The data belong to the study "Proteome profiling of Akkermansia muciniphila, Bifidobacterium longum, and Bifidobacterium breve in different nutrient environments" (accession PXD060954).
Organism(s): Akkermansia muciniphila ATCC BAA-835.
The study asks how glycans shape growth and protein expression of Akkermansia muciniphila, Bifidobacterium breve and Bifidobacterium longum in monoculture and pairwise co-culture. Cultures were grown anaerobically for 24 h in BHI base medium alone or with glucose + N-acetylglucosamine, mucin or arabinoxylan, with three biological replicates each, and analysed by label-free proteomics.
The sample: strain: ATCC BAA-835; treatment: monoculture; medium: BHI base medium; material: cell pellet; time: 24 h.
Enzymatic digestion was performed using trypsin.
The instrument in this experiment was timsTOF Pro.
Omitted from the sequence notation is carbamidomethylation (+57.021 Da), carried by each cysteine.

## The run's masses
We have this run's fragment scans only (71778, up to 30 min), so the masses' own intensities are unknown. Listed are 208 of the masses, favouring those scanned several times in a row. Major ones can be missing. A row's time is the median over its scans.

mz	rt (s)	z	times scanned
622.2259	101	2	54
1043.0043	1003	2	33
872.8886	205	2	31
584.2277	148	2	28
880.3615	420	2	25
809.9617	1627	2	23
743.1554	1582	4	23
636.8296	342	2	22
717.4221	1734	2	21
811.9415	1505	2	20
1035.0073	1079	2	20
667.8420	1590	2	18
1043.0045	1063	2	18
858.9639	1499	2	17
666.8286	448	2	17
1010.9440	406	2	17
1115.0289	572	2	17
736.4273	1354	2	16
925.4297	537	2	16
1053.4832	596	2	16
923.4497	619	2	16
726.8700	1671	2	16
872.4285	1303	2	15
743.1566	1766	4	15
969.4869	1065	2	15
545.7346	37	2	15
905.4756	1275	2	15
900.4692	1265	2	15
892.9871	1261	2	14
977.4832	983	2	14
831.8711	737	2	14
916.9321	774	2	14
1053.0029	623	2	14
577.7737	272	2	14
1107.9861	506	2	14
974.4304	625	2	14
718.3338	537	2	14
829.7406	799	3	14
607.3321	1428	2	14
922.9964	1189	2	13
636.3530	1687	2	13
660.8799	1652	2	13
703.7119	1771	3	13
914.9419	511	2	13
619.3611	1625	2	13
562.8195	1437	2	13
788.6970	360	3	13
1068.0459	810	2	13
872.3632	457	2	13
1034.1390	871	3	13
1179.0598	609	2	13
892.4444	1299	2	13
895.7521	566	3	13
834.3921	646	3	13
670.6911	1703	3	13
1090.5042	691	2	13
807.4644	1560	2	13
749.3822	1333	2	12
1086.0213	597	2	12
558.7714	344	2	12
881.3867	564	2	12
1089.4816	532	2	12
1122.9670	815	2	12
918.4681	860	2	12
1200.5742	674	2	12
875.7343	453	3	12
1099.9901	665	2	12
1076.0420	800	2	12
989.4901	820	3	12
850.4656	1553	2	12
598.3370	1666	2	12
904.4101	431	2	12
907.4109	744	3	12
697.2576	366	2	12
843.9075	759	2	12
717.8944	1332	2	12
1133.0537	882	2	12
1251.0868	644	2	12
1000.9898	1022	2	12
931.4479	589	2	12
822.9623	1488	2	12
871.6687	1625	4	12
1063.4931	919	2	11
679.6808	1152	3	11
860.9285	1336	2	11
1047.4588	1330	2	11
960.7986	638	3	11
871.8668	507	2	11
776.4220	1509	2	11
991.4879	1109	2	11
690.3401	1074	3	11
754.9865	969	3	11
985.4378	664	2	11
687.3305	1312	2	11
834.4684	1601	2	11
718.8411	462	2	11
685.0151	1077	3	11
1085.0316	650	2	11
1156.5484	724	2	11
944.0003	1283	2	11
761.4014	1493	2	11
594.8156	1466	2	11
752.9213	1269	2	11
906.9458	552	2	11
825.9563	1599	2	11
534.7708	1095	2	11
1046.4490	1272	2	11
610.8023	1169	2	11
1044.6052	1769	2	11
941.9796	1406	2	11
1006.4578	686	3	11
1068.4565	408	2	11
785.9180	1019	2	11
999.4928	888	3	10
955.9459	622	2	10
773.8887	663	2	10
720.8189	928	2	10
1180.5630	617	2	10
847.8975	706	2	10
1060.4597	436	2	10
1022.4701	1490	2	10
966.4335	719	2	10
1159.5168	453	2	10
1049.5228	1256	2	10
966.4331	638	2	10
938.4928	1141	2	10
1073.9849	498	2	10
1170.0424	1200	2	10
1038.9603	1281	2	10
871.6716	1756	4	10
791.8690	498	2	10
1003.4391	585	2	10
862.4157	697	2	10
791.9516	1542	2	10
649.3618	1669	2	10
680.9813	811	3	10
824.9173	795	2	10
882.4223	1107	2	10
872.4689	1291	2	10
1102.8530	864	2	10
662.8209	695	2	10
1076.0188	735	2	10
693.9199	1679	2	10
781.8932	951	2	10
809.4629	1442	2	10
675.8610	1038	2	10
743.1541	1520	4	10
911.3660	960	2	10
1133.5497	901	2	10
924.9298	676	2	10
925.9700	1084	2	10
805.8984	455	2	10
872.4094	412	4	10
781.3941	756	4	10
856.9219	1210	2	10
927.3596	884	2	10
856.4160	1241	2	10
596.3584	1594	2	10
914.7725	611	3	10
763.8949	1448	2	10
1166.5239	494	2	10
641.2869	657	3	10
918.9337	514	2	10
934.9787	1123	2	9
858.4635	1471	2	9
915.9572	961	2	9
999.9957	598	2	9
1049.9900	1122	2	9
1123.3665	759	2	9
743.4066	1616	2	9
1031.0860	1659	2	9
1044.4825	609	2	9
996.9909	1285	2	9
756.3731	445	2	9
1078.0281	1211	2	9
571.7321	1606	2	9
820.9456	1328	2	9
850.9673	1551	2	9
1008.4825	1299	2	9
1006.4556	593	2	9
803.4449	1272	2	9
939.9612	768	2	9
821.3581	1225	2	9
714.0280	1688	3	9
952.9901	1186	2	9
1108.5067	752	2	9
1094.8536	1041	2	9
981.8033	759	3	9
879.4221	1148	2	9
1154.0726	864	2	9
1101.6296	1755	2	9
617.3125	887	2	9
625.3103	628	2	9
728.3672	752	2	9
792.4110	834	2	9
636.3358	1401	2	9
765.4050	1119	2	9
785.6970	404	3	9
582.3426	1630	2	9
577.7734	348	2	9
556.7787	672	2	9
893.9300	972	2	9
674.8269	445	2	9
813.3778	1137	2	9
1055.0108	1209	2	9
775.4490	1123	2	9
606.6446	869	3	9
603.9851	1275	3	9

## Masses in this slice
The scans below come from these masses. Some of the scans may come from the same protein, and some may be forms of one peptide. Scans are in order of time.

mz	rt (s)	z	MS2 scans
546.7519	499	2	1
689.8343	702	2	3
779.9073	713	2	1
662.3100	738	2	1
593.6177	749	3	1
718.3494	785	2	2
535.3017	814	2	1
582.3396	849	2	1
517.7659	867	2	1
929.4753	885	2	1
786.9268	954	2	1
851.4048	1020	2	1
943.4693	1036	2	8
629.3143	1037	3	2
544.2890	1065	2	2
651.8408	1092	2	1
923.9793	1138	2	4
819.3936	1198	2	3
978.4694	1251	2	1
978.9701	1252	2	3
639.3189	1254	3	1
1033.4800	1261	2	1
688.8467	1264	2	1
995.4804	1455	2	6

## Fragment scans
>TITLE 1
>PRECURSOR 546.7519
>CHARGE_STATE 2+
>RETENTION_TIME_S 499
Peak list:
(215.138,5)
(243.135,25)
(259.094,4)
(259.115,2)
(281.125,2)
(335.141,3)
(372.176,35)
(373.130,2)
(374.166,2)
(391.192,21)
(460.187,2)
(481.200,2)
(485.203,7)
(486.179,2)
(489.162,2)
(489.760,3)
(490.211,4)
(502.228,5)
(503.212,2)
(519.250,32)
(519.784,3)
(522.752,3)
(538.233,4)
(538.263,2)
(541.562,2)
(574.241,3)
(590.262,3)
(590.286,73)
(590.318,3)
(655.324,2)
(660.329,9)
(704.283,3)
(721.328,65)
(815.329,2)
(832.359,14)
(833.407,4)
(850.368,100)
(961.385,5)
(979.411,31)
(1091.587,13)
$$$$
Candidates, best first: {"LEEMAQESR": "very high"}
From: Biotin and thiamin synthesis associated (Amuc_1117, B2UR58)
Peak assignments:
- a2+, 215.14
- b2+, 243.14
- int. EE, 259.09
- b3+, 372.18
- y3-NH3+, 374.17
- y3+, 391.19
- int. EMAQ, 460.19
- y8-H2O++, 481.20
- b4-H2O+, 485.20
- y8++, 490.21
- y4-NH3+, 502.23
- b4+, 503.21
- y4+, 519.25
- prec-NH3++, 538.23
- y5+, 590.29
- y6+, 721.33
- y7-H2O+, 832.36
- y7+, 850.37
- y8+, 979.41

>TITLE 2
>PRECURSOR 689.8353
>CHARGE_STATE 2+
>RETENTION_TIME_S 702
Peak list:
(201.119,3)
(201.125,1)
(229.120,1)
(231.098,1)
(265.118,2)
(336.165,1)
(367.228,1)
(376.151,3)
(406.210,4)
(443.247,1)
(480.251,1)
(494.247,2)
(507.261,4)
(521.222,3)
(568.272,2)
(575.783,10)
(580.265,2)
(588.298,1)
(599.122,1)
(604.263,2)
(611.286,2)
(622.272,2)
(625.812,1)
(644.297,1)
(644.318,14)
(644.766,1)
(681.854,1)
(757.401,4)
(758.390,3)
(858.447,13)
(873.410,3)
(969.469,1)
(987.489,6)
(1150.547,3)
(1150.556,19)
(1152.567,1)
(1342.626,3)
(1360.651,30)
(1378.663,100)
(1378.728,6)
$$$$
Candidates, best first: {"EVYETLHTAGMK": "very high"}
From: Biotin and thiamin synthesis associated (Amuc_1117, B2UR58)
Peak assignments:
- a2+, 201.13
- b2+, 229.12
- y4+, 406.21
- y9++, 494.25
- y5+, 507.26
- b4+, 521.22
- y10++, 575.78
- b5-H2O+, 604.26
- b5+, 622.27
- y6+, 644.32
- y7+, 757.40
- y8+, 858.45
- y9-H2O+, 969.47
- y9+, 987.49
- y10+, 1150.56
- prec+, 1378.66

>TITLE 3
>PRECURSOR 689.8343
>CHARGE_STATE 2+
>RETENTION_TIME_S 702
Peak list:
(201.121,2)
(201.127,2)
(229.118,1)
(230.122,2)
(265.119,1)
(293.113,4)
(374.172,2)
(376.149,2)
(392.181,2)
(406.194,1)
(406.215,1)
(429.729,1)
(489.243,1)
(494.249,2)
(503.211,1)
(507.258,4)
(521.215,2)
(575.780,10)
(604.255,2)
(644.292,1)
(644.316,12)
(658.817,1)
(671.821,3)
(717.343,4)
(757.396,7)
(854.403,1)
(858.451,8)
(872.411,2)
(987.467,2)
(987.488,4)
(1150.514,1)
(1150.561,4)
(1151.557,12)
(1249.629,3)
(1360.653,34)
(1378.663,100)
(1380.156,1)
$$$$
The same precursor as scan 2 and at about the same time. Recurring here: scan 2's y5+, y6+, y7+, y8+, y9+, y9++, y10+ and y10++.
Candidates, best first: {"EVYETLHTAGMK": "very high"}
From: Biotin and thiamin synthesis associated (Amuc_1117, B2UR58)
Peak assignments:
- a2+, 201.12
- b2+, 229.12
- b3-H2O+, 374.17
- b3+, 392.18
- y4+, 406.22
- y8++, 429.73
- y5-H2O+, 489.24
- y9++, 494.25
- b4-H2O+, 503.21
- y5+, 507.26
- b4+, 521.22
- y10++, 575.78
- b5-H2O+, 604.26
- y6+, 644.32
- b6-H2O+, 717.34
- y7+, 757.40
- b7-H2O+, 854.40
- y8+, 858.45
- b7+, 872.41
- y9+, 987.49
- y10+, 1150.56
- y11+, 1249.63
- prec+, 1378.66

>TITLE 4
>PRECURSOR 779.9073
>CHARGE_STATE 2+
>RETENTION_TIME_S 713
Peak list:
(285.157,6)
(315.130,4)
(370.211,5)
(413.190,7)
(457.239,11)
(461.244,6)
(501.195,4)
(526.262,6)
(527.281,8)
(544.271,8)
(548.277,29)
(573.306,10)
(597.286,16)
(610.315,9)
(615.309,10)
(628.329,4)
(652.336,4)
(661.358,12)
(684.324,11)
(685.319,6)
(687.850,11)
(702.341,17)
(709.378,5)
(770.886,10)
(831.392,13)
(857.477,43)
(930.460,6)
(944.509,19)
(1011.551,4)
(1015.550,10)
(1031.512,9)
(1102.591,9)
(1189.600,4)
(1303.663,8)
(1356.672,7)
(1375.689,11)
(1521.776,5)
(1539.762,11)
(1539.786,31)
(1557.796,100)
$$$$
Candidates, best first: {"AIANSSASPVISAQSR": "very high"}
From: Tetratricopeptide TPR_2 repeat protein (Amuc_1716, B2UMH8)
Peak assignments:
- b4+, 370.21
- b5+, 457.24
- y4+, 461.24
- b6-H2O+, 526.26
- b6+, 544.27
- y5+, 548.28
- b7+, 615.31
- y13++, 652.34
- y6+, 661.36
- b8-H2O+, 684.32
- b8-NH3+, 685.32
- y14++, 687.85
- b8+, 702.34
- y8+, 857.48
- y9+, 944.51
- b11+, 1011.55
- y10+, 1015.55
- y11+, 1102.59
- y12+, 1189.60
- y13+, 1303.66
- y14-H2O+, 1356.67
Probably mixed in: VGQELTVEEGQAAAR (2+, m/z 779.40): b3+ 285.16, b5+ 527.28, y6+ 573.31, b6+ 628.33, y8+ 831.39, y9+ 930.46, y10+ 1031.51

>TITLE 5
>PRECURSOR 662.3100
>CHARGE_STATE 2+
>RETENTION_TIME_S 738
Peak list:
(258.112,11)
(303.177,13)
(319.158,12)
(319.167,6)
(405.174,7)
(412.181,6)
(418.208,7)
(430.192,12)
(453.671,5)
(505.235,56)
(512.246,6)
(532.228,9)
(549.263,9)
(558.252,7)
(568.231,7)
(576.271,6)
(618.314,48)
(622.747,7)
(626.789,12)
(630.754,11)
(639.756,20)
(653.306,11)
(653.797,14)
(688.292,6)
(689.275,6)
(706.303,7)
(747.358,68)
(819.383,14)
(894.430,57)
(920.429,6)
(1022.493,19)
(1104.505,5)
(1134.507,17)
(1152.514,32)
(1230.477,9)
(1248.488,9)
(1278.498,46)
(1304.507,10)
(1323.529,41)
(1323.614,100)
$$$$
Candidates, best first: {"ATEQFEISDQR": "very high"}
From: Biotin and thiamin synthesis associated (Amuc_1117, B2UR58)
Peak assignments:
- y2+, 303.18
- int. EQF, 405.17
- b4-H2O+, 412.18
- y3+, 418.21
- b4+, 430.19
- y4+, 505.24
- y9++, 576.27
- y5+, 618.31
- y10++, 626.79
- prec-H2O++, 653.31
- prec-NH3++, 653.80
- b6-H2O+, 688.29
- b6-NH3+, 689.28
- b6+, 706.30
- y6+, 747.36
- b7+, 819.38
- y7+, 894.43
- y8+, 1022.49
- y9-NH3+, 1134.51
- prec+, 1323.61

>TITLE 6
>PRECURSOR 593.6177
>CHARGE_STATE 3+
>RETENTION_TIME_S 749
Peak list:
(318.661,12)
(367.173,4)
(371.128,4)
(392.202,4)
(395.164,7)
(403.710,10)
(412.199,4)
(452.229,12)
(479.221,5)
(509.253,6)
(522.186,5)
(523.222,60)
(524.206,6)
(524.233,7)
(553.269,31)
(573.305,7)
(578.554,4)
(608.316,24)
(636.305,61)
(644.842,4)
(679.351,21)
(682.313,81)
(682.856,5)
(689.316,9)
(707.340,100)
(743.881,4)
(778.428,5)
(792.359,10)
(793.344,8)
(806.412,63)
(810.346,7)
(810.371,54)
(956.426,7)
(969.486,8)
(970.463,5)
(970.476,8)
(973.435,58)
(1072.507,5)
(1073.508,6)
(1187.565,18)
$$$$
Candidates, best first: {"HGAEQLAVYQETYNR": "very high"}
From: Biotin and thiamin synthesis associated (Amuc_1117, B2UR58)
Peak assignments:
- b6++, 318.66
- a4+, 367.17
- b4+, 395.16
- b8++, 403.71
- y3+, 452.23
- b5+, 523.22
- y4+, 553.27
- a6+, 608.32
- b6+, 636.31
- a7+, 679.35
- y5+, 682.31
- b7+, 707.34
- y6-H2O+, 792.36
- y6-NH3+, 793.34
- b8+, 806.41
- y6+, 810.37
- y7-NH3+, 956.43
- b9+, 969.49
- y7+, 973.44
- y8+, 1072.51
- y8+ isotope, 1073.51

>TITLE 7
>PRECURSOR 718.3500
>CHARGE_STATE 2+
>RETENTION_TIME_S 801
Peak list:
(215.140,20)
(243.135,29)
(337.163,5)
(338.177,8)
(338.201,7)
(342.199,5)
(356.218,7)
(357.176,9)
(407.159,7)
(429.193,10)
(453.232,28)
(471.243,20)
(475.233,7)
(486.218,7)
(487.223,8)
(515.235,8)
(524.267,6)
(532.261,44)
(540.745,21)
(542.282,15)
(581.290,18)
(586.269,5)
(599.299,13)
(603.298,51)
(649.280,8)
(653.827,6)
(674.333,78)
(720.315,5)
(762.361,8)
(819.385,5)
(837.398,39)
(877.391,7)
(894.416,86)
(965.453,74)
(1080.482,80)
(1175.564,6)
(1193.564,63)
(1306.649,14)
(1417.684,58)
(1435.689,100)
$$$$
Candidates, best first: {"ELIDAGYAAGHYR": "very high"}
From: Tetratricopeptide TPR_2 repeat protein (Amuc_1716, B2UMH8)
Peak assignments:
- a2+, 215.14
- b2+, 243.14
- int. AAGH, 337.16
- y2+, 338.18
- b3-H2O+, 338.20
- int. LID, 342.20
- b3+, 356.22
- int. IDAG, 357.18
- b4-H2O+, 453.23
- b4+, 471.24
- y3+, 475.23
- y4-NH3+, 515.24
- b5-H2O+, 524.27
- y4+, 532.26
- y10++, 540.75
- b5+, 542.28
- b6-H2O+, 581.29
- y5-NH3+, 586.27
- b6+, 599.30
- y5+, 603.30
- y12++, 653.83
- y6+, 674.33
- b7+, 762.36
- y7+, 837.40
- y8-NH3+, 877.39
- y8+, 894.42
- y9+, 965.45
- y10+, 1080.48
- y11-H2O+, 1175.56
- y11+, 1193.56
- y12+, 1306.65
- prec+, 1435.69

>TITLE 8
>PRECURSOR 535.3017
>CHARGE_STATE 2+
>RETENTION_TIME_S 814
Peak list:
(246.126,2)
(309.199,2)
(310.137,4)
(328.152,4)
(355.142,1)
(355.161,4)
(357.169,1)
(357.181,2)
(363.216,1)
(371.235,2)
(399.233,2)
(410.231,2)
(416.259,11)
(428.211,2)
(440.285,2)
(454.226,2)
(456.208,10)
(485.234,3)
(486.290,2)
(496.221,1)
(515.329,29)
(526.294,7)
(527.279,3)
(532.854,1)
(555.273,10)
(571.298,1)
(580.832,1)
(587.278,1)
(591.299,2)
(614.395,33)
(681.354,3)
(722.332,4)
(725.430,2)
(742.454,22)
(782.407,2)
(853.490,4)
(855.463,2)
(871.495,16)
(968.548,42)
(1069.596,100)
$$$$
Candidates, best first: {"TPEQVVGAIR": "very high"}
From: Biotin and thiamin synthesis associated (Amuc_1117, B2UR58)
Peak assignments:
- b3-H2O+, 310.14
- b3+, 328.15
- int. PEQ, 355.16
- y7-NH3++, 363.22
- y4-NH3+, 399.23
- y4+, 416.26
- a4+, 428.21
- int. PEQV, 454.23
- b4+, 456.21
- y5+, 515.33
- prec-H2O++, 526.29
- a5+, 527.28
- b5+, 555.27
- y6+, 614.40
- y7-NH3+, 725.43
- y7+, 742.45
- b8+, 782.41
- y8-H2O+, 853.49
- y8+, 871.50
- y9+, 968.55
- prec+, 1069.60

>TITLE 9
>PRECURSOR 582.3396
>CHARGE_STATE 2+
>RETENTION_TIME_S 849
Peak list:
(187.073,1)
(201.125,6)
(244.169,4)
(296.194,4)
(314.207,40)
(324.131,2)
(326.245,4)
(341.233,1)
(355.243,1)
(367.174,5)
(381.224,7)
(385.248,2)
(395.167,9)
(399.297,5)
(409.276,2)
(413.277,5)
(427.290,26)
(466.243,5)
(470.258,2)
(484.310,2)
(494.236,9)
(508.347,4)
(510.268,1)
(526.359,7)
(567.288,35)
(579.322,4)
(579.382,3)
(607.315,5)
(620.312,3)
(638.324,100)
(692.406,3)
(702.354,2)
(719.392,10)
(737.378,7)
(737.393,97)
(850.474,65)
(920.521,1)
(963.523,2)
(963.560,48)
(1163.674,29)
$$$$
Candidates, best first: {"SILLVAGEHPK": "very high"}
From: Biotin and thiamin synthesis associated (Amuc_1117, B2UR58)
Peak assignments:
- int. GE, 187.07
- b2+, 201.13
- y2+, 244.17
- b3-H2O+, 296.19
- b3+, 314.21
- int. GEH, 324.13
- int. LLV, 326.25
- y3+, 381.22
- int. AGEH, 395.17
- a4+, 399.30
- b4-H2O+, 409.28
- b4+, 427.29
- b5-H2O+, 508.35
- y4+, 510.27
- b5+, 526.36
- y5+, 567.29
- b6-H2O+, 579.38
- y6-H2O+, 620.31
- y6+, 638.32
- y7-H2O+, 719.39
- y7+, 737.39
- y8+, 850.47
- b9+, 920.52
- y9+, 963.56
- prec+, 1163.67

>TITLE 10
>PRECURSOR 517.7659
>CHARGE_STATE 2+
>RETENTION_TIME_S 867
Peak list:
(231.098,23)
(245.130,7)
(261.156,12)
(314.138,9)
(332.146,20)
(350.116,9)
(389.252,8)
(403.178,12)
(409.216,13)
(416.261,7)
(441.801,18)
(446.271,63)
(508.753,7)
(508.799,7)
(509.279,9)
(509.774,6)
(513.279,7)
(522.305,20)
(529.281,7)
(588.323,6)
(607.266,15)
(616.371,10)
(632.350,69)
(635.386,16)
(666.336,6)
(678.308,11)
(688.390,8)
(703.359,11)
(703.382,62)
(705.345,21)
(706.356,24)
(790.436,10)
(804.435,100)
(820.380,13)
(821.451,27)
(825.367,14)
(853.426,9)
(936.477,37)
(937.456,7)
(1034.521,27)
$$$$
Candidates, best first: {"TETAWGLTR": "very high"}
From: Tetratricopeptide TPR_2 repeat protein (Amuc_1716, B2UMH8)
Peak assignments:
- b2+, 231.10
- b3-H2O+, 314.14
- b3+, 332.15
- y3+, 389.25
- b4+, 403.18
- y4+, 446.27
- prec-H2O++, 508.75
- y5+, 632.35
- y6+, 703.38
- y7+, 804.44
- prec+, 1034.52

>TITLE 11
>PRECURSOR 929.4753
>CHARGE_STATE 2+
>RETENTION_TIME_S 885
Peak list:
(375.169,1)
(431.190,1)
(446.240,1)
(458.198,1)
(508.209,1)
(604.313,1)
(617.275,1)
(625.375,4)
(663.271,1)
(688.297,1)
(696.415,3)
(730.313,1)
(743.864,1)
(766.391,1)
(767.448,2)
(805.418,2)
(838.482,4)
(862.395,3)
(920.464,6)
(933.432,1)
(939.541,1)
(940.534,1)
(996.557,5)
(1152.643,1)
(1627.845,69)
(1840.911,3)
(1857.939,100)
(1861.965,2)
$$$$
Candidates, best first: {"TEPGGYTGVGTAAAHLTVR": "high"}
From: Biotin and thiamin synthesis associated (Amuc_1117, B2UR58)
Peak assignments:
- y5+, 625.38
- b7-H2O+, 688.30
- y6+, 696.42
- y7+, 767.45
- y17-H2O++, 805.42
- y8+, 838.48
- b9+, 862.40
- prec-H2O++, 920.46
- y9+, 939.54
- y10+, 996.56
- y12+, 1152.64
- y17+, 1627.85
- prec+, 1857.94

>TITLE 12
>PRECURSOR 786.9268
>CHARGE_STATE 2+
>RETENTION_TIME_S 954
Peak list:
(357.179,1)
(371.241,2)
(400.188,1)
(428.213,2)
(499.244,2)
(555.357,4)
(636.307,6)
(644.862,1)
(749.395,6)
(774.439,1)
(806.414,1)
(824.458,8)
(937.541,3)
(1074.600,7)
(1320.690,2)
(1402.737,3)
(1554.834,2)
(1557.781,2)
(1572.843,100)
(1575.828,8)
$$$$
Candidates, best first: {"AVDAAAHLGPDALPVR": "very high"}
From: Tetratricopeptide TPR_2 repeat protein (Amuc_1716, B2UMH8)
Peak assignments:
- b4+, 357.18
- y3+, 371.24
- b5+, 428.21
- b6+, 499.24
- y5+, 555.36
- b7+, 636.31
- b8+, 749.40
- b9+, 806.41
- y8+, 824.46
- y9+, 937.54
- y10+, 1074.60
- y14+, 1402.74
- prec+, 1572.84

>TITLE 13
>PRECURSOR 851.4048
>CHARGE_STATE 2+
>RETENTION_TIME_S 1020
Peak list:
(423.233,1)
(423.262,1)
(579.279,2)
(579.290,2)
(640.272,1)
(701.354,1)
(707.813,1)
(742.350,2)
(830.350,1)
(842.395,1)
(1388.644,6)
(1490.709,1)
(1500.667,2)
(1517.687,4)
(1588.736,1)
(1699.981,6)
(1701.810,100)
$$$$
Candidates, best first: {"LAEHQYTSAYDYLK": "very high"}
From: Tetratricopeptide TPR_2 repeat protein (Amuc_1716, B2UMH8)
Peak assignments:
- y3+, 423.26
- b5+, 579.29
- b11++, 640.27
- y5+, 701.35
- b6+, 742.35
- prec-H2O++, 842.40
- y11+, 1388.64
- y12-NH3+, 1500.67
- y12+, 1517.69
- y13+, 1588.74
- prec+, 1701.81

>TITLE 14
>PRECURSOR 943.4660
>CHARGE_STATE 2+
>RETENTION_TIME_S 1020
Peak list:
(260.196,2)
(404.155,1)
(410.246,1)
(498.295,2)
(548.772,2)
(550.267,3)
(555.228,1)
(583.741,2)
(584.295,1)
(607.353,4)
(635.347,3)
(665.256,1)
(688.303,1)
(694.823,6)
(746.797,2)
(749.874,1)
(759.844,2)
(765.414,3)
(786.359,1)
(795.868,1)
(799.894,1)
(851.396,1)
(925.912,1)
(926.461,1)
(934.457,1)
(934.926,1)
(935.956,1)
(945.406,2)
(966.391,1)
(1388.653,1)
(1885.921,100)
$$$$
Candidates, best first: {"ALLAEHQYTSAYDYLK": "high"}
From: Tetratricopeptide TPR_2 repeat protein (Amuc_1716, B2UMH8)
Peak assignments:
- y2+, 260.20
- b5+, 498.30
- b10-H2O++, 548.77
- b11-H2O++, 584.30
- a6+, 607.35
- b6+, 635.35
- y11++, 694.82
- y13-NH3++, 786.36
- y14++, 851.40
- b8+, 926.46
- prec-H2O++, 934.46
- y11+, 1388.65
- prec+, 1885.92

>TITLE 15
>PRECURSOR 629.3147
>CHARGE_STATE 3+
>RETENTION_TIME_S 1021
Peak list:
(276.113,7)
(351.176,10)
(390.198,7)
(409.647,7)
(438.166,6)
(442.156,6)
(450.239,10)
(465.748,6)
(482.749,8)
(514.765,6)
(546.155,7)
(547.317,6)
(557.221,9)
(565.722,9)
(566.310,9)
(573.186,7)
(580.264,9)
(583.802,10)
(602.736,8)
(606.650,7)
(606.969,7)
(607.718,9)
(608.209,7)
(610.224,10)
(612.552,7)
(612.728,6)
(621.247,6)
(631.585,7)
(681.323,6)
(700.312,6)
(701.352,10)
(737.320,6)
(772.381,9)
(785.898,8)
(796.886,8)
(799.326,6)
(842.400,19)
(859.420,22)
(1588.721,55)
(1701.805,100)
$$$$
Compared with scan 13, this peptide measures about 184.13 Da heavier. Recurring here: that scan's y5+ and y13+. Shifted by that mass: scan 13's y12+ to 1701.81 (y14+ here).
Candidates, best first: {"ALLAEHQYTSAYDYLK": "high"}
From: Tetratricopeptide TPR_2 repeat protein (Amuc_1716, B2UMH8)
Peak assignments:
- y5++, 351.18
- int. YDY, 442.16
- y5+, 701.35
- y6+, 772.38
- y7-NH3+, 842.40
- y7+, 859.42
- y13+, 1588.72
- y14+, 1701.81

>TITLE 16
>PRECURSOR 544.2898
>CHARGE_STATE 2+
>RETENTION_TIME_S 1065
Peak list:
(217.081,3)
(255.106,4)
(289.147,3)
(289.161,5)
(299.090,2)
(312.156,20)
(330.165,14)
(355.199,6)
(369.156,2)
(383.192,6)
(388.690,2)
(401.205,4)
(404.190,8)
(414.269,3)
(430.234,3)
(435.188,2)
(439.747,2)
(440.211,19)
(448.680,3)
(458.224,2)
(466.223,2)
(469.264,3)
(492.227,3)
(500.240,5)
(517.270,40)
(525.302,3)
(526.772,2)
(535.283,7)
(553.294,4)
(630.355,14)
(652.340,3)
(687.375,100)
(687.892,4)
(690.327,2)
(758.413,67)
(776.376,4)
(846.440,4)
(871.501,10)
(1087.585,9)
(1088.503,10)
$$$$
Candidates, best first: {"ESLAGILDNR": "very high"}
From: Tetratricopeptide TPR_2 repeat protein (Amuc_1716, B2UMH8)
Peak assignments:
- b2+, 217.08
- y2+, 289.16
- b3-H2O+, 312.16
- b3+, 330.17
- b4-H2O+, 383.19
- b4+, 401.21
- y3+, 404.19
- b5-H2O+, 440.21
- b5+, 458.22
- y4-NH3+, 500.24
- y4+, 517.27
- prec-H2O++, 535.28
- b6-H2O+, 553.29
- y5+, 630.36
- y6+, 687.38
- y7+, 758.41
- y8+, 871.50

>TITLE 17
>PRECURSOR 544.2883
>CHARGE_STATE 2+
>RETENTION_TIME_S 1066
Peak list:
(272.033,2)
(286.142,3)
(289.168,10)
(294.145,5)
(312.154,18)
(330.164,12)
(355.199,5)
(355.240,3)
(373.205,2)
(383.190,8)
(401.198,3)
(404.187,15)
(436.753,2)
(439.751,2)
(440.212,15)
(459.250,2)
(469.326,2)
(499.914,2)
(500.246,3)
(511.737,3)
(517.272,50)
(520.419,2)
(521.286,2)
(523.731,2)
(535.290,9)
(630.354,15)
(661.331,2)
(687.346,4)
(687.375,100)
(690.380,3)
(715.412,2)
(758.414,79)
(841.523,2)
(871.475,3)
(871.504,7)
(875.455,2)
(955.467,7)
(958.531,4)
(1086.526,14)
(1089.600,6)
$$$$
The same precursor as scan 16 and at about the same time. Recurring here: scan 16's b3+, b4+, y3+, y4+, y5+, y6+, y7+ and y8+.
Candidates, best first: {"ESLAGILDNR": "very high"}
From: Tetratricopeptide TPR_2 repeat protein (Amuc_1716, B2UMH8)
Peak assignments:
- b3-H2O+, 312.15
- b3+, 330.16
- a4+, 373.21
- b4-H2O+, 383.19
- b4+, 401.20
- y3+, 404.19
- b5-H2O+, 440.21
- y4-NH3+, 500.25
- y4+, 517.27
- prec-H2O++, 535.29
- y5+, 630.35
- y6+, 687.38
- y7+, 758.41
- y8+, 871.50
- y9+, 958.53

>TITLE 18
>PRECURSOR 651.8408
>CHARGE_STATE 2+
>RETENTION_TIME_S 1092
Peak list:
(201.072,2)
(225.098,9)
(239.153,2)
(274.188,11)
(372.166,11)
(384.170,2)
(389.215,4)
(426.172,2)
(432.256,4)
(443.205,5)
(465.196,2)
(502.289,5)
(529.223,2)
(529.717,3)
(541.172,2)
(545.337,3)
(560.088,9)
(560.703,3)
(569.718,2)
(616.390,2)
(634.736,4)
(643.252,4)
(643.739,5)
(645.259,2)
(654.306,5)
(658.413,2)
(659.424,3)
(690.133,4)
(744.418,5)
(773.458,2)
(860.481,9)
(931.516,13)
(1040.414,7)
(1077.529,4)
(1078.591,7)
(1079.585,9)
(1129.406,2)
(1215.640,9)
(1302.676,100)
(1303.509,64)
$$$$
Candidates, best first: {"SHFASDLLSLGR": "very high"}
From: Tetratricopeptide TPR_2 repeat protein (Amuc_1716, B2UMH8)
Peak assignments:
- b2+, 225.10
- b3+, 372.17
- y4+, 432.26
- b4+, 443.21
- y5+, 545.34
- b6+, 645.26
- y6+, 658.41
- y7+, 773.46
- y8+, 860.48
- y9+, 931.52
- y10+, 1078.59
- y10+ isotope, 1079.59
- y11+, 1215.64
- prec+, 1302.68

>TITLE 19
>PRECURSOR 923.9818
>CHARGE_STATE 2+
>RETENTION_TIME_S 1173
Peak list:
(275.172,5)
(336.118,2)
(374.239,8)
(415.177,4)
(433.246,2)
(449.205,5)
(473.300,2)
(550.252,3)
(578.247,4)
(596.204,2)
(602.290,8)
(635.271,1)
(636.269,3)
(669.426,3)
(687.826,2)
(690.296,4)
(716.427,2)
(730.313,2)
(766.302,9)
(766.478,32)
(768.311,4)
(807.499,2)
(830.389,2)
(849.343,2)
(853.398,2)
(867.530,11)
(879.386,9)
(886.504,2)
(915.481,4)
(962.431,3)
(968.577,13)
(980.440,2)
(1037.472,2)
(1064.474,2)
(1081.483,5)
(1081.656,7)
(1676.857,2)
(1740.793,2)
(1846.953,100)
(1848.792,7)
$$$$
Candidates, best first: {"IGYDEGMLTTPPVVVQK": "very high"}
From: Tetratricopeptide TPR_2 repeat protein (Amuc_1716, B2UMH8)
Peak assignments:
- y2+, 275.17
- int. GYD, 336.12
- y3+, 374.24
- b4+, 449.21
- y4+, 473.30
- a5+, 550.25
- b5+, 578.25
- b6+, 635.27
- y6+, 669.43
- b7+, 766.30
- y7+, 766.48
- y8+, 867.53
- b8+, 879.39
- prec-NH3++, 915.48
- b9-H2O+, 962.43
- y9+, 968.58
- b9+, 980.44
- b10+, 1081.48
- y10+, 1081.66
- y15+, 1676.86
- prec+, 1846.95

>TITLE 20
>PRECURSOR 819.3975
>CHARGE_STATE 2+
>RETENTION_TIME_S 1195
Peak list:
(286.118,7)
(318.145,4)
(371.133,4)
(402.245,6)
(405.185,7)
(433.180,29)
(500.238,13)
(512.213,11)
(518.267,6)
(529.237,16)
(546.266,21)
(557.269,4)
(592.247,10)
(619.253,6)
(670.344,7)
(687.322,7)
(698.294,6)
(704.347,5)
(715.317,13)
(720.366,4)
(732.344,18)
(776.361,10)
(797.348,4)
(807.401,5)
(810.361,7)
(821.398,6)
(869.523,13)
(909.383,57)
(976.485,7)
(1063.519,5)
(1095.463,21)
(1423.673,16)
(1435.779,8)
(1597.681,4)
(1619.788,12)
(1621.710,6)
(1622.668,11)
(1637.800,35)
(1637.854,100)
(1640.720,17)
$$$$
Candidates, best first: {"TLQTMSSIDQMLNR": "high"}
From: Tetratricopeptide TPR_2 repeat protein (Amuc_1716, B2UMH8)
Peak assignments:
- y3+, 402.25
- b5-H2O+, 557.27
- y8+, 976.49
- y9+, 1063.52
- y12+, 1423.67
- prec+, 1637.80

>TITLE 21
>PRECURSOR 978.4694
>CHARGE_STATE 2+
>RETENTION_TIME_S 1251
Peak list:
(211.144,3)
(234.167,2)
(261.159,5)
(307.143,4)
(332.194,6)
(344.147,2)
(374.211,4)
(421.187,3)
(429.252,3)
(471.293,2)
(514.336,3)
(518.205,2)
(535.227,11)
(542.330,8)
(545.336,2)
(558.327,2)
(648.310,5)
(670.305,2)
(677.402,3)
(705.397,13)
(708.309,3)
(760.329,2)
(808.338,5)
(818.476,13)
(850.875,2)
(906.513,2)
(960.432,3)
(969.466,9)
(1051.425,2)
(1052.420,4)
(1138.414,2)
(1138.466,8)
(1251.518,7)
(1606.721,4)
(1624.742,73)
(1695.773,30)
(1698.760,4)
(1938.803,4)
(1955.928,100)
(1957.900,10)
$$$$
Candidates, best first: {"LFAPIYLSNECINNCK": "very high"}
From: Biotin and thiamin synthesis associated (Amuc_1117, B2UR58)
Peak assignments:
- int. PI, 211.14
- b2+, 261.16
- y2+, 307.14
- b3+, 332.19
- y3+, 421.19
- b4+, 429.25
- a5+, 514.34
- y4-NH3+, 518.21
- y4+, 535.23
- b5+, 542.33
- y5+, 648.31
- a6+, 677.40
- b6+, 705.40
- y6+, 808.34
- b7+, 818.48
- prec-H2O++, 969.47
- y8+, 1051.43
- y9+, 1138.47
- y13-H2O+, 1606.72
- y13+, 1624.74
- y14+, 1695.77
- prec+, 1955.93

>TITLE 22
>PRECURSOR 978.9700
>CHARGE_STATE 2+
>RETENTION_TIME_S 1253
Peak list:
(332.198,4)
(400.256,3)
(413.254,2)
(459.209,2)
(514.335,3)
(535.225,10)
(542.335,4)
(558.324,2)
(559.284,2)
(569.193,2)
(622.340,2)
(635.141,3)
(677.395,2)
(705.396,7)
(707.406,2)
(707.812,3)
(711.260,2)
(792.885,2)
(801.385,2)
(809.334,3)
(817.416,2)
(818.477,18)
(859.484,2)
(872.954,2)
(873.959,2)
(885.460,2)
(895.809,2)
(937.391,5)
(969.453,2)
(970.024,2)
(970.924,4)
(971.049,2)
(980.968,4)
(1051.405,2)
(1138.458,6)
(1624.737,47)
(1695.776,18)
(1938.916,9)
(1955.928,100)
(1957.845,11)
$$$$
Candidates, best first: {"LFAPIYLSNECINNCK as its M+1 isotope": "high"}
From: Biotin and thiamin synthesis associated (Amuc_1117, B2UR58)
Peak assignments:
- b3+, 332.20
- a5+, 514.34
- y4+, 535.23
- b5+, 542.34
- b6+, 705.40
- y11++, 707.81
- b7+, 818.48
- y7+, 937.39
- prec-H2O++, 969.45
- y9+, 1138.46
- y13+, 1624.74
- y14+, 1695.78
- prec+, 1955.93

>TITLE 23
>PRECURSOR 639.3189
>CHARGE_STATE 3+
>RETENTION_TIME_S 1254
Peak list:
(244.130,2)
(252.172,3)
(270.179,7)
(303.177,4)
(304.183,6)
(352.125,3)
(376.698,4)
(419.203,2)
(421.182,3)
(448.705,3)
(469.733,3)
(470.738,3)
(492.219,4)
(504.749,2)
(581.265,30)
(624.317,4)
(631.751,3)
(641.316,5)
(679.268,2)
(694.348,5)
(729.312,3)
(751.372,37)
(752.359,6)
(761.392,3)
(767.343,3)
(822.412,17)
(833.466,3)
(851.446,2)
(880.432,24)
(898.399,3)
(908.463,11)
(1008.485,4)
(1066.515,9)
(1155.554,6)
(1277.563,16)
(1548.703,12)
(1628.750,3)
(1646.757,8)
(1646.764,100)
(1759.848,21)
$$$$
Candidates, best first: {"GVLPADHAFWAGLYDQR": "very high"}
From: Tetratricopeptide TPR_2 repeat protein (Amuc_1716, B2UMH8)
Peak assignments:
- b3-H2O+, 252.17
- b3+, 270.18
- y2+, 303.18
- int. PADH, 421.18
- int. PADHA, 492.22
- y8++, 504.75
- y4+, 581.27
- y5+, 694.35
- y6+, 751.37
- b8+, 761.39
- y7+, 822.41
- y15++, 880.43
- b9+, 908.46
- y8+, 1008.49
- y9+, 1155.55
- y14-H2O+, 1628.75
- y14+, 1646.76
- y15+, 1759.85

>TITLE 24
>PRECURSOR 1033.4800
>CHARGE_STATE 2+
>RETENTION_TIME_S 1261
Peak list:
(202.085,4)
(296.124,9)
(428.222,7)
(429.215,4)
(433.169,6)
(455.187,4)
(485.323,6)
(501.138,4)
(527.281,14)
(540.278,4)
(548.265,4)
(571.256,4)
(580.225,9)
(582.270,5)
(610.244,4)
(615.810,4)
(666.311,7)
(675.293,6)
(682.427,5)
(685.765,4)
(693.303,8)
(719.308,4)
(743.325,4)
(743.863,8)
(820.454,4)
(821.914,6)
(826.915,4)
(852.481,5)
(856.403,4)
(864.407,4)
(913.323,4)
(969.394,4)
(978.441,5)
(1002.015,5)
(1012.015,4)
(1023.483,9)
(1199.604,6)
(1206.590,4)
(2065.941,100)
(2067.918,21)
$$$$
Candidates, best first: {"SFSEELN[+0.9840]GLMDCPTPLVR": "low"}
From: Biotin and thiamin synthesis associated (Amuc_1117, B2UR58), if the peptide is right
Peak assignments:
- b4-H2O+, 433.17
- b5+, 580.23
- b6-H2O+, 675.29
- y6+, 682.43
- b6+, 693.30
- y13++, 743.86
- y15-NH3++, 864.41
- b9+, 978.44

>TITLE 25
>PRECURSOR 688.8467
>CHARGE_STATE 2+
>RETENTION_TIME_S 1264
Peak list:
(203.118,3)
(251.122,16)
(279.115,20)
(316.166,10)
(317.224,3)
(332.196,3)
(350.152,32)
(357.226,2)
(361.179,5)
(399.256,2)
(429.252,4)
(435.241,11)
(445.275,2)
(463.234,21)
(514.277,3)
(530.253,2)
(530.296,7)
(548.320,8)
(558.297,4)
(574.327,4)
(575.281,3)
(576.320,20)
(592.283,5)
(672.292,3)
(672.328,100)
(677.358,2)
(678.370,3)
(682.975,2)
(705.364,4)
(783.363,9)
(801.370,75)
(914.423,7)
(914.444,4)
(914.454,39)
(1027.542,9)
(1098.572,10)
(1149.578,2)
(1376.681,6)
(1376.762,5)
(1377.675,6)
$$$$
Candidates, best first: {"FMALLEPVDDAR": "very high"}
From: Biotin and thiamin synthesis associated (Amuc_1117, B2UR58)
Peak assignments:
- a2+, 251.12
- b2+, 279.12
- int. MAL, 316.17
- b3+, 350.15
- y3+, 361.18
- int. MALL, 429.25
- a4+, 435.24
- b4+, 463.23
- y9++, 514.28
- y5+, 575.28
- b5+, 576.32
- y6+, 672.33
- b6+, 705.36
- y7-H2O+, 783.36
- y7+, 801.37
- y8+, 914.45
- y9+, 1027.54
- y10+, 1098.57
- prec+, 1376.68
- prec+ isotope, 1377.68

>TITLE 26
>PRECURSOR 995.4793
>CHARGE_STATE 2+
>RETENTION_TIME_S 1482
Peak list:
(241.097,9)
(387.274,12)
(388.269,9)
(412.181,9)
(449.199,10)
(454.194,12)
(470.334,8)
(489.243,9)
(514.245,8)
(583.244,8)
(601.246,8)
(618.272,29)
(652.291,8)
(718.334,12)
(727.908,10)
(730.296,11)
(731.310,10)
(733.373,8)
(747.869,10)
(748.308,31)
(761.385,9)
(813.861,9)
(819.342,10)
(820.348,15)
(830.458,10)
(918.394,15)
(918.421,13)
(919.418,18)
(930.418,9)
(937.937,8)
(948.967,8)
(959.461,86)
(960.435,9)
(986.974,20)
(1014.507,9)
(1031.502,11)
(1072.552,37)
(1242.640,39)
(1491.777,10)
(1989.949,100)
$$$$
Candidates, best first: {"EAAEAFEAVLPMLEGEQR": "high"}
From: Tetratricopeptide TPR_2 repeat protein (Amuc_1716, B2UMH8)
Peak assignments:
- b5-H2O+, 454.19
- y4+, 489.24
- y5-NH3+, 601.25
- y5+, 618.27
- b7-H2O+, 730.30
- b7+, 748.31
- b8+, 819.34
- b9+, 918.42
- y8+, 959.46
- prec-NH3++, 986.97
- b10+, 1031.50
- y9+, 1072.55
- y11+, 1242.64
- prec+, 1989.95

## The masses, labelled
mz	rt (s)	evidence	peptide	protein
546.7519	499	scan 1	LEEMAQESR	Biotin and thiamin synthesis associated (B2UR58)
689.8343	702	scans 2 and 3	EVYETLHTAGMK	Biotin and thiamin synthesis associated (B2UR58)
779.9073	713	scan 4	AIANSSASPVISAQSR	Tetratricopeptide TPR_2 repeat protein (B2UMH8)
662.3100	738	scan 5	ATEQFEISDQR	Biotin and thiamin synthesis associated (B2UR58)
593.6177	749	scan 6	HGAEQLAVYQETYNR	Biotin and thiamin synthesis associated (B2UR58)
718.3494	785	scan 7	ELIDAGYAAGHYR	Tetratricopeptide TPR_2 repeat protein (B2UMH8)
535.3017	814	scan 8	TPEQVVGAIR	Biotin and thiamin synthesis associated (B2UR58)
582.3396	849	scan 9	SILLVAGEHPK	Biotin and thiamin synthesis associated (B2UR58)
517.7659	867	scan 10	TETAWGLTR	Tetratricopeptide TPR_2 repeat protein (B2UMH8)
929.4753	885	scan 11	TEPGGYTGVGTAAAHLTVR	Biotin and thiamin synthesis associated (B2UR58)
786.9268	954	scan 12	AVDAAAHLGPDALPVR	Tetratricopeptide TPR_2 repeat protein (B2UMH8)
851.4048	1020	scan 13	LAEHQYTSAYDYLK	Tetratricopeptide TPR_2 repeat protein (B2UMH8)
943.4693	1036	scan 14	ALLAEHQYTSAYDYLK	Tetratricopeptide TPR_2 repeat protein (B2UMH8)
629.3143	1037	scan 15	ALLAEHQYTSAYDYLK	Tetratricopeptide TPR_2 repeat protein (B2UMH8)
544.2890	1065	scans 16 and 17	ESLAGILDNR	Tetratricopeptide TPR_2 repeat protein (B2UMH8)
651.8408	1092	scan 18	SHFASDLLSLGR	Tetratricopeptide TPR_2 repeat protein (B2UMH8)
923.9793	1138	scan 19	IGYDEGMLTTPPVVVQK	Tetratricopeptide TPR_2 repeat protein (B2UMH8)
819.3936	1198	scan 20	TLQTMSSIDQMLNR	Tetratricopeptide TPR_2 repeat protein (B2UMH8)
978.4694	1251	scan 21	LFAPIYLSNECINNCK	Biotin and thiamin synthesis associated (B2UR58)
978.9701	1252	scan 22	LFAPIYLSNECINNCK as its M+1 isotope	Biotin and thiamin synthesis associated (B2UR58)
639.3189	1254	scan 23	GVLPADHAFWAGLYDQR	Tetratricopeptide TPR_2 repeat protein (B2UMH8)
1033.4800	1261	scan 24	SFSEELN[+0.9840]GLMDCPTPLVR (uncertain)	Biotin and thiamin synthesis associated (B2UR58), if the peptide is right
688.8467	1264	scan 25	FMALLEPVDDAR	Biotin and thiamin synthesis associated (B2UR58)
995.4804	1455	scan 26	EAAEAFEAVLPMLEGEQR	Tetratricopeptide TPR_2 repeat protein (B2UMH8)

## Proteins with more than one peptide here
- Scans 1, 2, 3, 5, 6, 8, 9, 11, 21, 22 and 25: 9 peptides of Biotin and thiamin synthesis associated (Amuc_1117, B2UR58). These scans cover residues 21-41, 54-69, 103-113, 152-178, 306-324 and 340-360 of its 378 residues. Scan 24 may belong here too.
- Scans 4, 7, 10, 12, 13, 14, 15, 16, 17, 18, 19, 20, 23 and 26: 12 peptides of Tetratricopeptide TPR_2 repeat protein (Amuc_1716, B2UMH8). These scans cover residues 40-56, 77-86, 100-108, 125-137, 149-164, 182-195, 206-221, 336-352, 372-387, 416-427 and 488-505 of its 555 residues.